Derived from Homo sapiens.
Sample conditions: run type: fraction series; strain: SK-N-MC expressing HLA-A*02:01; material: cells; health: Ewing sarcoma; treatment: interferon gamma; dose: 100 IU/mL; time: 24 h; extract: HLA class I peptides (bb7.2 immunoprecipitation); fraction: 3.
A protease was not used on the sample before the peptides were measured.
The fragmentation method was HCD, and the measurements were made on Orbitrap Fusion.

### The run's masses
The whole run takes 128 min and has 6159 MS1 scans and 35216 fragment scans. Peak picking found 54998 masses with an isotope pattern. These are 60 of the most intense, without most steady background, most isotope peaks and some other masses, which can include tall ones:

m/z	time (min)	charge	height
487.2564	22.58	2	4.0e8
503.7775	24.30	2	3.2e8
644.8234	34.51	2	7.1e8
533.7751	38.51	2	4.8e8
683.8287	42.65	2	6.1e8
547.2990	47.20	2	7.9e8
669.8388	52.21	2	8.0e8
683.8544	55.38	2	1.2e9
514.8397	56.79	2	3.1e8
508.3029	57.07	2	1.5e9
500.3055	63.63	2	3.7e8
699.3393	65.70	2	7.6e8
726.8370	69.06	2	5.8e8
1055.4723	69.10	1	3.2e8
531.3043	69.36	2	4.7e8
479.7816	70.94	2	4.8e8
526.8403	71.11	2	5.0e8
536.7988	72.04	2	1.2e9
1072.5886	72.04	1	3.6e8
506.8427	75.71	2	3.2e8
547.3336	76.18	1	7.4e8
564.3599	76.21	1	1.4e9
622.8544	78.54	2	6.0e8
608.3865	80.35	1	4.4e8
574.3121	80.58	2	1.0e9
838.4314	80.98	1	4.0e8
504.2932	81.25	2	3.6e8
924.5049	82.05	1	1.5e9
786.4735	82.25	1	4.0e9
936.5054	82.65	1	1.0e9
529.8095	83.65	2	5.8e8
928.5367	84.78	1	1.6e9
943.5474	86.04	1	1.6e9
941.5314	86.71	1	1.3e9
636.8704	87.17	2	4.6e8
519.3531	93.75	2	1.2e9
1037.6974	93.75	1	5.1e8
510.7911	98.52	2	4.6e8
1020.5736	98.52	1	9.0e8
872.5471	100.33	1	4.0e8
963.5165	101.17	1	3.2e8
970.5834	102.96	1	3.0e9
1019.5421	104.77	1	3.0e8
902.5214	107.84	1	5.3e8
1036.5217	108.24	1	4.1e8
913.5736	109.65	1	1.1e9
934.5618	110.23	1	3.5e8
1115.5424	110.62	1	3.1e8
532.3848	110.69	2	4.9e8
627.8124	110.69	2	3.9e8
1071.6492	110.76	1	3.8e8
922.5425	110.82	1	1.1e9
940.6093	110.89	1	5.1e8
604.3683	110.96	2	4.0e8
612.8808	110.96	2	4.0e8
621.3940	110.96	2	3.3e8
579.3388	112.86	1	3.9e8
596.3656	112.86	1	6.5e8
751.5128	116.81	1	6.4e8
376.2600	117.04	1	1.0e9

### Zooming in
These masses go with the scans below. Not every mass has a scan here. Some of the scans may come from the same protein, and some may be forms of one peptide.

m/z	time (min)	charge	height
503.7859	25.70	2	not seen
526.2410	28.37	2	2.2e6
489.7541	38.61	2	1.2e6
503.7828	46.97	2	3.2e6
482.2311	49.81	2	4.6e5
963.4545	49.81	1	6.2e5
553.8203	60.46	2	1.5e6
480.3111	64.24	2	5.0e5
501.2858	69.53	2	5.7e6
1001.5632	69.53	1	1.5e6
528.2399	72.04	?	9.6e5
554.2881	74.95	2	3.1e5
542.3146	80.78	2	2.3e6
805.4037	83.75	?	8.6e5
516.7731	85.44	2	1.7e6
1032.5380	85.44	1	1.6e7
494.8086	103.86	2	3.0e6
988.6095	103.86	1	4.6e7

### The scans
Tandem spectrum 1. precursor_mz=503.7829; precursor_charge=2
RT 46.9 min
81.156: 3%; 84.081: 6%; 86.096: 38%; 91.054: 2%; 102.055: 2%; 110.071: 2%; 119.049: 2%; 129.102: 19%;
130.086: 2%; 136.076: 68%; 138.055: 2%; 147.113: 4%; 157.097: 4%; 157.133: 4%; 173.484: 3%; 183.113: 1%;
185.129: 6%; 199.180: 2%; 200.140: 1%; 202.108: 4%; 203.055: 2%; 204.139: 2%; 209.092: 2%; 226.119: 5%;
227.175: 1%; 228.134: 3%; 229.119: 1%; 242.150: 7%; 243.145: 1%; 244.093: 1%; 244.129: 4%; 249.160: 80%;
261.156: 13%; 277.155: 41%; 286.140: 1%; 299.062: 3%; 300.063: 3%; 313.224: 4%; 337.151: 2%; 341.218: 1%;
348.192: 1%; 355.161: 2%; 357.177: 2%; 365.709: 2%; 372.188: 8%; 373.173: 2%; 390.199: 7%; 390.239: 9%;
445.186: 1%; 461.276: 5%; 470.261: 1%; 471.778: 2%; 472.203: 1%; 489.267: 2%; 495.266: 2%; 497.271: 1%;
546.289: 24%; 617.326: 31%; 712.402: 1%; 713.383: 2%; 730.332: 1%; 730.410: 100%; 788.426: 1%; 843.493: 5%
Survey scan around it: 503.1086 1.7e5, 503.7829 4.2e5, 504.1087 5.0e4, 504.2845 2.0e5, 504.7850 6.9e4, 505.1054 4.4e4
First choice: YILAEELR [60%]; YLIAKGQDV [20%]
The evidence is split between these peptides.
Marked peaks (first sequence):
mz,ion
86.096,immonium L/I
102.055,immonium E
136.076,immonium Y
157.133,internal LA-CO
185.129,internal LA
199.180,internal IL-CO
227.175,internal IL
249.160,a2
277.155,b2
365.709,y6^2+
390.239,b3
461.276,b4
495.266,precursor-NH3^2+
546.289,y4
617.326,y5
712.402,y6-H2O
713.383,y6-NH3
730.410,y6
843.493,y7

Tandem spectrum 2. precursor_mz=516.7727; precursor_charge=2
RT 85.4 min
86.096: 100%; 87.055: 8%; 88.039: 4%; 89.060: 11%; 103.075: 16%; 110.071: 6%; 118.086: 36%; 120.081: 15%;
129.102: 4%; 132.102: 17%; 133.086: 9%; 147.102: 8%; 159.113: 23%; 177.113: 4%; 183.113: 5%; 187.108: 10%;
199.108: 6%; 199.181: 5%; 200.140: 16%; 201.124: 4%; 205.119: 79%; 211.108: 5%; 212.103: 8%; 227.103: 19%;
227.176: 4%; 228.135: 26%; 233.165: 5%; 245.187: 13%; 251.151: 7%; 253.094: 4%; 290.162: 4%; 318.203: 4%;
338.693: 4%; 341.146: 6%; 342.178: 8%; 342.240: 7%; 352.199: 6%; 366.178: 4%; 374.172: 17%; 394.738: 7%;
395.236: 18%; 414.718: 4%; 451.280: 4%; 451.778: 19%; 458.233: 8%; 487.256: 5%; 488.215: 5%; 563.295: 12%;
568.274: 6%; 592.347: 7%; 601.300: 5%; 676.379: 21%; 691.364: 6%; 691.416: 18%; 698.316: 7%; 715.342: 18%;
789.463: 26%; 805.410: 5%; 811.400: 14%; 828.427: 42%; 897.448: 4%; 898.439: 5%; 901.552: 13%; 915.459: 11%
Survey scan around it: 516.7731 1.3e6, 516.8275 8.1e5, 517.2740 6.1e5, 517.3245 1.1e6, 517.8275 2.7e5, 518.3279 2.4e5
First choice: NLNPEFISV [99%]
Marked peaks:
mz,ion
86.096,immonium L/I
87.055,a1
118.086,y1
120.081,immonium F
183.113,internal IS-H2O
187.108,y2-H2O
199.108,internal PE-CO
200.140,a2
201.124,internal IS
205.119,y2
211.108,b2-NH3
212.103,internal NP
227.103,internal PE
228.135,b2
318.203,y3
341.146,internal NPE
342.178,b3
374.172,internal PEF
487.256,internal PEFI
488.215,internal NPEF
568.274,b5
691.364,y6
698.316,b6-NH3
715.342,b6
805.410,y7
811.400,b7-NH3
828.427,b7
897.448,b8-H2O
898.439,b8-NH3
915.459,b8

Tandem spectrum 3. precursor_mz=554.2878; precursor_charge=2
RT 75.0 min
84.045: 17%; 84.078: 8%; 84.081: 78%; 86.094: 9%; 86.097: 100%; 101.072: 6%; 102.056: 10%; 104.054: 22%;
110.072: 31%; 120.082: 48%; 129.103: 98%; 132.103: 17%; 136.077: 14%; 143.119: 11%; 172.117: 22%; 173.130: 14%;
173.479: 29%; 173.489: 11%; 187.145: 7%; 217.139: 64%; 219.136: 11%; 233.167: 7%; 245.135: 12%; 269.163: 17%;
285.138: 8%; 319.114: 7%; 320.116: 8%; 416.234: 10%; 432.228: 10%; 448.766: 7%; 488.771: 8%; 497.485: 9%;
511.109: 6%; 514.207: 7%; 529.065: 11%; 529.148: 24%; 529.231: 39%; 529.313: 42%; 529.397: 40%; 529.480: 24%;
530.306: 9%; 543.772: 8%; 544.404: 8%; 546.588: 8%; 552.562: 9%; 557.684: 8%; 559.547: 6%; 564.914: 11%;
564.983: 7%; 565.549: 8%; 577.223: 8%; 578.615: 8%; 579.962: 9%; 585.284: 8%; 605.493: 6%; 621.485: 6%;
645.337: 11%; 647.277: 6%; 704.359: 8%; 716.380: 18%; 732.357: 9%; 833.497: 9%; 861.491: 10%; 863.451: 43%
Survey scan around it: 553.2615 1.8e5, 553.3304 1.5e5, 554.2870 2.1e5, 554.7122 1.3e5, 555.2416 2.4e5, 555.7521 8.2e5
First choice: MLFGKDFHL [99%]
Marked peaks:
mz,ion
84.081,immonium K-NH3
86.097,immonium L/I
104.054,immonium M
110.072,immonium H
120.082,immonium F
132.103,y1
217.139,a2
245.135,b2
269.163,y2
416.234,y3
432.228,y7^2+
488.771,y8^2+
716.380,y6
863.451,y7

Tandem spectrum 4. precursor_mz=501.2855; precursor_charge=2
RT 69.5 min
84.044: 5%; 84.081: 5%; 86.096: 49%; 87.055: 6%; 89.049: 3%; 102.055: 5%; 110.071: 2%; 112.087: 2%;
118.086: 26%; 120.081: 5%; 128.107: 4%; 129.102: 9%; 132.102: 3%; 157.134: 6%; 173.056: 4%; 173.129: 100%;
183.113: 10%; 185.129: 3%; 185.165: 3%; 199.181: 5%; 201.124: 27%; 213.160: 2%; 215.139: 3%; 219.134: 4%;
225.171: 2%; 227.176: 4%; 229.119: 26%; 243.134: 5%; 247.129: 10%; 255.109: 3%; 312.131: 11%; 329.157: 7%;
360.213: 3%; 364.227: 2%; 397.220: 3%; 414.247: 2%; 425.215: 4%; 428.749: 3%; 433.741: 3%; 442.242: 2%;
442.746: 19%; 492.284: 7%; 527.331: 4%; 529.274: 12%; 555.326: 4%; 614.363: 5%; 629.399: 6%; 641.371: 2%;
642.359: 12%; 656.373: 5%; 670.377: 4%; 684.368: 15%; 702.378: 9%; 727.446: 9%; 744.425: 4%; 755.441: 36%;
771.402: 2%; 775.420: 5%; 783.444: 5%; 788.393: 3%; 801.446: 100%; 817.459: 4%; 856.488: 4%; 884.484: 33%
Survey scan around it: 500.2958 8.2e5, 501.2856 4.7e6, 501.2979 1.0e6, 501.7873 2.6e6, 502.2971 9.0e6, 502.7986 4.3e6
First choice: SLGDRILEV [99%]
Marked peaks:
mz,ion
84.044,immonium E-H2O
86.096,immonium L/I
102.055,immonium E
112.087,immonium R-NH3
118.086,y1
173.056,internal GD
173.129,a2
183.113,b2-H2O
199.181,internal IL-CO
201.124,b2
215.139,internal LE-CO
227.176,internal IL
229.119,y2-H2O
243.134,internal LE
247.129,y2
329.157,internal GDR
360.213,y3
433.741,b8-H2O^2+
442.242,internal LGDR
442.746,b8^2+
492.284,precursor-H2O^2+
529.274,b5
614.363,a6
629.399,y5
642.359,b6
727.446,a7
744.425,y6
755.441,b7
783.444,y7-H2O
801.446,y7
856.488,a8
884.484,b8

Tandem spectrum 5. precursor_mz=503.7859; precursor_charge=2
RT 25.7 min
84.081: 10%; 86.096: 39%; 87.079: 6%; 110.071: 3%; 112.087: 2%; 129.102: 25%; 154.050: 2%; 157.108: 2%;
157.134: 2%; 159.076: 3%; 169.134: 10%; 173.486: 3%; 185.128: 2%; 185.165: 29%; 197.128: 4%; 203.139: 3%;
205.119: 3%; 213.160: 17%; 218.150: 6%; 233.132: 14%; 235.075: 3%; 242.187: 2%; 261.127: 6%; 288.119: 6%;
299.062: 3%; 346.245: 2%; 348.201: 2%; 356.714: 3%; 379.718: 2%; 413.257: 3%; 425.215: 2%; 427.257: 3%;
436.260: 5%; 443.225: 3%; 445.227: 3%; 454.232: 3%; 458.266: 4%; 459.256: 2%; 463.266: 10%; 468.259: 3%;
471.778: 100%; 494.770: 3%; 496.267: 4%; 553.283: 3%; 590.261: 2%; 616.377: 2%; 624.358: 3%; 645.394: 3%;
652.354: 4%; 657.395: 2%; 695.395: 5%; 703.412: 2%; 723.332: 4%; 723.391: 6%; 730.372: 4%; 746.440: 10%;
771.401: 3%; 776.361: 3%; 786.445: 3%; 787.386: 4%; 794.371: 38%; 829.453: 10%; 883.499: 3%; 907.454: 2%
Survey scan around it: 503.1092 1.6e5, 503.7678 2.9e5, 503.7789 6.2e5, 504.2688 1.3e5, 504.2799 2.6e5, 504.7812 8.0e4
First choice: M(+15.99)LTGELKKA [98%]
Marked peaks:
mz,ion
84.081,immonium K-NH3
86.096,immonium L/I
197.128,b2-CH4SO
218.150,y2
233.132,a2
261.127,b2
346.245,y3
459.256,b8^2+
645.394,y6
746.440,y7
771.401,b7-H2O

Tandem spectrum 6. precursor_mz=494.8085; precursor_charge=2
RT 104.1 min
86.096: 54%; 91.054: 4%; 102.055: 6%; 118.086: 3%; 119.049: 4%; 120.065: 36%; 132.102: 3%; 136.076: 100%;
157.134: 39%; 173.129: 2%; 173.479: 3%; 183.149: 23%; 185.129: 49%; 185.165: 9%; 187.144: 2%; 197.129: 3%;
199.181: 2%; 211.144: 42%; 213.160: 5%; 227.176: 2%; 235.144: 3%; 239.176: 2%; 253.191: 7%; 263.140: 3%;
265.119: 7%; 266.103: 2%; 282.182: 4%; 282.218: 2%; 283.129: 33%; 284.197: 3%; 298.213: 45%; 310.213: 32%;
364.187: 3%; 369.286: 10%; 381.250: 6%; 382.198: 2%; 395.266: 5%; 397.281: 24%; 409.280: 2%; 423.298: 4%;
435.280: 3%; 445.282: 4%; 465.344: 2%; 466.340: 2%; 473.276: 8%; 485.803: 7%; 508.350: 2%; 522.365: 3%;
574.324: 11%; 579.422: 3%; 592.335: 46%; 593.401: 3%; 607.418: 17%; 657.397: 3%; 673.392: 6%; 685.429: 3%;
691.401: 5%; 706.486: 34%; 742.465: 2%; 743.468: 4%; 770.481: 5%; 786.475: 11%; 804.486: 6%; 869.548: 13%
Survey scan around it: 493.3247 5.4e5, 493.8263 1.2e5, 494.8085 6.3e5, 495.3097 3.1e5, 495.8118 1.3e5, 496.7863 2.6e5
First choice: ALLVPLVYT [99%]
Marked peaks:
mz,ion
86.096,immonium L/I
102.055,y1-H2O
120.065,y1
136.076,immonium Y
157.134,a2
183.149,internal PL-CO
185.129,b2
185.165,internal LV-CO
197.129,internal VP
199.181,internal LL-CO
211.144,internal PL
213.160,internal LV
227.176,internal LL
235.144,internal VY-CO
263.140,internal VY
265.119,y2-H2O
283.129,y2
298.213,b3
310.213,internal LVP
364.187,y3-H2O
369.286,a4
382.198,y3
397.281,b4
409.280,internal VPLV
423.298,internal LLVP
473.276,internal PLVY
485.803,precursor-H2O^2+
574.324,y5-H2O
579.422,a6
592.335,y5
607.418,b6
673.392,y6-H2O
691.401,y6
706.486,b7
786.475,y7-H2O
804.486,y7
869.548,b8

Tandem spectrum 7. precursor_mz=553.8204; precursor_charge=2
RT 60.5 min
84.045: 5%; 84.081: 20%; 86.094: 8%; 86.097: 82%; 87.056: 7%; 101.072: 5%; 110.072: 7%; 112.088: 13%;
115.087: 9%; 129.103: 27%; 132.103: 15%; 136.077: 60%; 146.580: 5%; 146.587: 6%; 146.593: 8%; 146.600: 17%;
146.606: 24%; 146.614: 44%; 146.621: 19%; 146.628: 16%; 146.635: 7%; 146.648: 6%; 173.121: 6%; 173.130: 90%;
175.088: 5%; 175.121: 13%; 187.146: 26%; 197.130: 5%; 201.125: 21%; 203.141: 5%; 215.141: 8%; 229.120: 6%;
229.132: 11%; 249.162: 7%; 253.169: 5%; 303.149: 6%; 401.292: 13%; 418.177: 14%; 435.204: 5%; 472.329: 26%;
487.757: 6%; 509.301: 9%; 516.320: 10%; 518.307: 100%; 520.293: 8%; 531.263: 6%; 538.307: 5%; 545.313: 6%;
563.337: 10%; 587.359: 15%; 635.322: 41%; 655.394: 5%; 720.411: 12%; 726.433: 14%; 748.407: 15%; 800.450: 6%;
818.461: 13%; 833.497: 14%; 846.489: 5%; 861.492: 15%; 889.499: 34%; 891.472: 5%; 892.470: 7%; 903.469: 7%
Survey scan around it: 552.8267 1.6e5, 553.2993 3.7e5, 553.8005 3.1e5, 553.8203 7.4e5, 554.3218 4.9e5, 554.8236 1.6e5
First choice: SLYRDLLRA [99%]
Marked peaks:
mz,ion
86.097,immonium L/I
112.088,immonium R-NH3
136.077,immonium Y
173.130,a2
201.125,b2
229.120,internal DL
229.132,y2-NH3
435.204,internal YRD
472.329,y4
509.301,b8^2+
520.293,b4
545.313,precursor-NH3^2+
587.359,y5
635.322,b5
720.411,a6
726.433,y6-NH3
748.407,b6
833.497,a7
861.492,b7
889.499,y7-NH3

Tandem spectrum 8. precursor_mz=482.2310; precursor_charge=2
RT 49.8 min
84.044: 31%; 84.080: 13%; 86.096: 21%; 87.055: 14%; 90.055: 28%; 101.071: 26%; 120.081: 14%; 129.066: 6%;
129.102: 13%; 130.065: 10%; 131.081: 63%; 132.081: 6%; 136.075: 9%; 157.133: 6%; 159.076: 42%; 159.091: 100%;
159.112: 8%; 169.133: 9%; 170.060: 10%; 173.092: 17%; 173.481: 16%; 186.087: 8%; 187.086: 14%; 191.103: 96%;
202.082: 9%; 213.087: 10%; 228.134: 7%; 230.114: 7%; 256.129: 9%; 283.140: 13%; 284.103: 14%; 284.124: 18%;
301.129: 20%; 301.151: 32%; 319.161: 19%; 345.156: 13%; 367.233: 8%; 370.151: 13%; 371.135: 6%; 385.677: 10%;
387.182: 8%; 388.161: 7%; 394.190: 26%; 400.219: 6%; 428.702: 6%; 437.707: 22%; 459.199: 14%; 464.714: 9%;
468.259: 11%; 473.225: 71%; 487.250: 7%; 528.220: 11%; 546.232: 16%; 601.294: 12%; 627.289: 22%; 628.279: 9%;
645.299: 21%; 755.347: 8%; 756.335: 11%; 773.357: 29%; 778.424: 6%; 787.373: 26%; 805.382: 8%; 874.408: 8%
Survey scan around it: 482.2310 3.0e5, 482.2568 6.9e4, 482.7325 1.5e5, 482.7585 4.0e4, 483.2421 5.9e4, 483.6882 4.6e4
First choice: SAWNSVQTA [99%]
Marked peaks:
mz,ion
84.044,immonium Q-NH3
87.055,immonium N
90.055,y1
101.071,immonium Q
131.081,a2
159.076,b2
159.091,immonium W
173.092,y2-H2O
191.103,y2
202.082,internal NS
228.134,internal VQ
230.114,internal QT
301.129,internal WN
301.151,y3-H2O
319.161,y3
345.156,b3
370.151,internal WNS-H2O
388.161,internal WNS
400.219,y4-H2O
459.199,b4
473.225,precursor-H2O^2+
487.250,y5-H2O
528.220,b5-H2O
546.232,b5
601.294,y6-H2O
627.289,b6-H2O
645.299,b6
755.347,b7-H2O
756.335,b7-NH3
773.357,b7
787.373,y7-H2O
805.382,y7
874.408,b8

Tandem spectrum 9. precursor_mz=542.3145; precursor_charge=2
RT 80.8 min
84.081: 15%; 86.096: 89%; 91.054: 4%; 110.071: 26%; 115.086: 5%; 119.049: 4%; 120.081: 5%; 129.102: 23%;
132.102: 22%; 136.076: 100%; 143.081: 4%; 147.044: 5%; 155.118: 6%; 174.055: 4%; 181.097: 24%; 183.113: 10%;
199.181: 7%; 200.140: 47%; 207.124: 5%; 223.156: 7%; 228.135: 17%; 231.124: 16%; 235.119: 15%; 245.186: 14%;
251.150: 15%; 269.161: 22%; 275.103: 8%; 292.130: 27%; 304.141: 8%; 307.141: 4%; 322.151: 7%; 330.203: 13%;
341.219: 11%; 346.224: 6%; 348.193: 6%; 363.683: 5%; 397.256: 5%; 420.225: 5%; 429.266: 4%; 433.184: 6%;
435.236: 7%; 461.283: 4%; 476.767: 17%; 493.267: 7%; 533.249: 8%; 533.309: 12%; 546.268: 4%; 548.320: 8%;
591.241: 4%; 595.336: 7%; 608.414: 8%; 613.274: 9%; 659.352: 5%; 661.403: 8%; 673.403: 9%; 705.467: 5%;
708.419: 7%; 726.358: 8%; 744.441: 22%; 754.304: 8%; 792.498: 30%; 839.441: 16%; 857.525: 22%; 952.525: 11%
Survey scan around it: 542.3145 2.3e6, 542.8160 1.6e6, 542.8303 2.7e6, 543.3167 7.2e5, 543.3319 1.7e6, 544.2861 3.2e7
First choice: YQSPHLLLL [99%]
Marked peaks:
mz,ion
86.096,immonium L/I
110.071,immonium H
132.102,y1
136.076,immonium Y
207.124,internal PH-CO
223.156,internal HL-CO
235.119,internal PH
245.186,y2
251.150,internal HL
275.103,b2-NH3
292.130,b2
304.141,internal SPH-H2O
307.141,b5^2+
322.151,internal SPH
363.683,b6^2+
420.225,b7^2+
435.236,internal SPHL
476.767,b8^2+
533.309,precursor-H2O^2+
608.414,y5
613.274,b5
705.467,y6
726.358,b6
792.498,y7
839.441,b7
952.525,b8
Likely also present: NLLAYLKHL, 2+, precursor 542.83. Ions: b2 228.135, y2 269.161, b3 341.219, y3 397.256, y5 673.403, y6 744.441, y7 857.525

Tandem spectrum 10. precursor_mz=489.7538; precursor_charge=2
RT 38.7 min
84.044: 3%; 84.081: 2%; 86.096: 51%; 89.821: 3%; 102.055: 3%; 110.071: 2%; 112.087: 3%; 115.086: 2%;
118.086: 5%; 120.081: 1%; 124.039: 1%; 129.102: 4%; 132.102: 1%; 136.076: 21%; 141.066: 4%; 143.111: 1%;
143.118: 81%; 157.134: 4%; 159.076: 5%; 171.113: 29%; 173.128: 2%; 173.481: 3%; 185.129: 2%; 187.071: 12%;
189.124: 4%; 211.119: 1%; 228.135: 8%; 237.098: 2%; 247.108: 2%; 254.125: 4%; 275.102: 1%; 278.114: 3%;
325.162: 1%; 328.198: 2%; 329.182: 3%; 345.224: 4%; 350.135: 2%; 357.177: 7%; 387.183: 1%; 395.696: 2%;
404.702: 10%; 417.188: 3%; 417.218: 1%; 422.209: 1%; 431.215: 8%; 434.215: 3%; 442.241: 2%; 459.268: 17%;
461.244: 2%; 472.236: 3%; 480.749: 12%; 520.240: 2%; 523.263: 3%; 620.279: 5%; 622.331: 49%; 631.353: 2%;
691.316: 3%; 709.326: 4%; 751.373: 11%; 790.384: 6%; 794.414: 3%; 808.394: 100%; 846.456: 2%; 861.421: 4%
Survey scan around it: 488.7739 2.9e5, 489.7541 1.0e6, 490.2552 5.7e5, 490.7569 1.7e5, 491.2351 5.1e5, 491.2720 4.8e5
First choice: GLGEYNRAV [99%]
Marked peaks:
mz,ion
84.044,immonium E-H2O
86.096,immonium L/I
102.055,immonium E
112.087,immonium R-NH3
118.086,y1
136.076,immonium Y
143.118,a2
159.076,internal GE-CO
171.113,b2
187.071,internal GE
189.124,y2
228.135,b3
278.114,internal YN
328.198,y3-NH3
329.182,a4
345.224,y3
350.135,internal GEY
357.177,b4
387.183,b7-NH3^2+
395.696,b7^2+
404.702,y7^2+
422.209,b8-H2O^2+
431.215,b8^2+
434.215,internal YNR
442.241,y4-NH3
459.268,y4
461.244,y8^2+
480.749,precursor-H2O^2+
520.240,b5
622.331,y5
751.373,y6
790.384,b7
808.394,y7
861.421,b8

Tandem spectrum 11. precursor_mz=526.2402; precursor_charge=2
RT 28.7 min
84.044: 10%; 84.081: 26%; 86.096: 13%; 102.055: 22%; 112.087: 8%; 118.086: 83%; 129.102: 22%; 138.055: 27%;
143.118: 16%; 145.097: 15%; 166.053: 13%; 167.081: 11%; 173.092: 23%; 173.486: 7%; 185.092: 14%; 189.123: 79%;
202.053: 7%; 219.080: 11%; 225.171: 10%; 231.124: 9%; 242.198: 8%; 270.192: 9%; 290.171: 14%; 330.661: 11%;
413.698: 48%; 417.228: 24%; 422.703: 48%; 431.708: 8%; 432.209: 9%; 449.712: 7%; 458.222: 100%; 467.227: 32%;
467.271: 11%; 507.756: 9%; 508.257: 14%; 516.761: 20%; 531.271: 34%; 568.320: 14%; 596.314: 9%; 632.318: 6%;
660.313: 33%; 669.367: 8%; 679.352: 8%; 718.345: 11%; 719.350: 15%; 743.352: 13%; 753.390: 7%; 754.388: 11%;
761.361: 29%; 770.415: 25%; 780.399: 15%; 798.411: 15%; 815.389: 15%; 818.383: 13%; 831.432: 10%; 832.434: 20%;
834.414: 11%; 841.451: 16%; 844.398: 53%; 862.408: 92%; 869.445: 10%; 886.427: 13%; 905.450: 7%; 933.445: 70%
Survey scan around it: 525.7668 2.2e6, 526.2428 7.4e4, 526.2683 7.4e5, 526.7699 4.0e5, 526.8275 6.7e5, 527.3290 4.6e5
First choice: RLVDDTDAM(+15.99) [60%]
Marked peaks:
mz,ion
86.096,immonium L/I
102.055,y1-CH4SO
112.087,immonium R-NH3
166.053,y1
173.092,y2-CH4SO
219.080,y2-H2O
242.198,a2
270.192,b2
815.389,b7
886.427,b8
Likely also present: RLM(+15.99)NETTAV, 2+, precursor 525.77. Ions: y1 118.086, y2 189.123, y3 290.171, b3 417.228, b4 531.271, b5 660.313, b6 761.361, b7 862.408, b8 933.445

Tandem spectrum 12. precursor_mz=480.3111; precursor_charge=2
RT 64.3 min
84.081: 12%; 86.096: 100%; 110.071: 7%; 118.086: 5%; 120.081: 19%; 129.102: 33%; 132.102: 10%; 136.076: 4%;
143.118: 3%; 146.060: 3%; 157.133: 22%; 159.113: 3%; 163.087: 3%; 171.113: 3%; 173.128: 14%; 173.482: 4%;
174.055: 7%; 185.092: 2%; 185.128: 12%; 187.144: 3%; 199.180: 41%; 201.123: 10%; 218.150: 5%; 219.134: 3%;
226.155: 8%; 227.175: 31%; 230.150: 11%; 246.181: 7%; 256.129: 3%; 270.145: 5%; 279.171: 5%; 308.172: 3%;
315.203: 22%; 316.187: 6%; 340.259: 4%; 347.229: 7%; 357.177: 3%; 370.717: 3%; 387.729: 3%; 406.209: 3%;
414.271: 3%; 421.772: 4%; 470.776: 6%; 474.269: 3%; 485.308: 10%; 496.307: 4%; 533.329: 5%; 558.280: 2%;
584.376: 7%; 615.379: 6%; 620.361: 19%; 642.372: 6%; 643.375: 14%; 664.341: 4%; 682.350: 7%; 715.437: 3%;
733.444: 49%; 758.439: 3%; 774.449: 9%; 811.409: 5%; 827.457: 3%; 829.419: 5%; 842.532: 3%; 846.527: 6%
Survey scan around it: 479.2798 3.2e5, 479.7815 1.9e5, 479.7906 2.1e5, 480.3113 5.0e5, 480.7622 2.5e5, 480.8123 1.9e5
First choice: LLLSSVTKV [99%]
Marked peaks:
mz,ion
84.081,immonium K-NH3
86.096,immonium L/I
118.086,y1
173.128,internal LS-CO
199.180,a2
201.123,internal LS
227.175,b2
230.150,internal TK
246.181,y2
340.259,b3
347.229,y3
421.772,b8^2+
533.329,y5
620.361,y6
715.437,y7-H2O
733.444,y7
842.532,b8
846.527,y8

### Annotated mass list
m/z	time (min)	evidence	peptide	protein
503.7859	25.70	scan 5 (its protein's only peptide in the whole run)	M(+15.99)LTGELKKA	WARS1 (rests on one peptide)
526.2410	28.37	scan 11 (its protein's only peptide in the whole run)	RLVDDTDAM(+15.99) (uncertain)	LEPROTL1, if the peptide is right (rests on one peptide)
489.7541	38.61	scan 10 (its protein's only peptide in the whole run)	GLGEYNRAV	CAMSAP3 (rests on one peptide)
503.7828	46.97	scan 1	YILAEELR (uncertain)	-
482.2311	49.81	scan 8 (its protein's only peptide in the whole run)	SAWNSVQTA	PRR5L (rests on one peptide)
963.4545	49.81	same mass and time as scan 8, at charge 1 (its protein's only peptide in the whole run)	SAWNSVQTA	PRR5L (rests on one peptide)
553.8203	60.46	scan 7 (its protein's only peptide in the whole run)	SLYRDLLRA	SDHAF1 (rests on one peptide)
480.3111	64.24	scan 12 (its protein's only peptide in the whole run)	LLLSSVTKV	CTNNAL1 (rests on one peptide)
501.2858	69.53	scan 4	SLGDRILEV	RADIL
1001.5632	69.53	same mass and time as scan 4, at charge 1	SLGDRILEV	RADIL
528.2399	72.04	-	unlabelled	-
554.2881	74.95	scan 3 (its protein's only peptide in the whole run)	MLFGKDFHL	MIER3 (rests on one peptide)
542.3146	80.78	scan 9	YQSPHLLLL	RADIL
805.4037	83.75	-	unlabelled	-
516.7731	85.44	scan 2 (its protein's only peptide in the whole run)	NLNPEFISV	TNPO1 (or a close relative) (rests on one peptide)
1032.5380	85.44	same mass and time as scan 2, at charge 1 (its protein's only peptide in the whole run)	NLNPEFISV	TNPO1 (or a close relative) (rests on one peptide)
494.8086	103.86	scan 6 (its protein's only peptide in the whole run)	ALLVPLVYT	CYC1 (rests on one peptide)
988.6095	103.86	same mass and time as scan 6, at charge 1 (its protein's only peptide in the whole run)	ALLVPLVYT	CYC1 (rests on one peptide)

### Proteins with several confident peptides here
- Scans 4 and 9: 2 peptides of Ras-associating and dilute domain-containing protein (RADIL, Q96JH8). These scans cover residues 246-254 and 1021-1029 of its 1075 residues.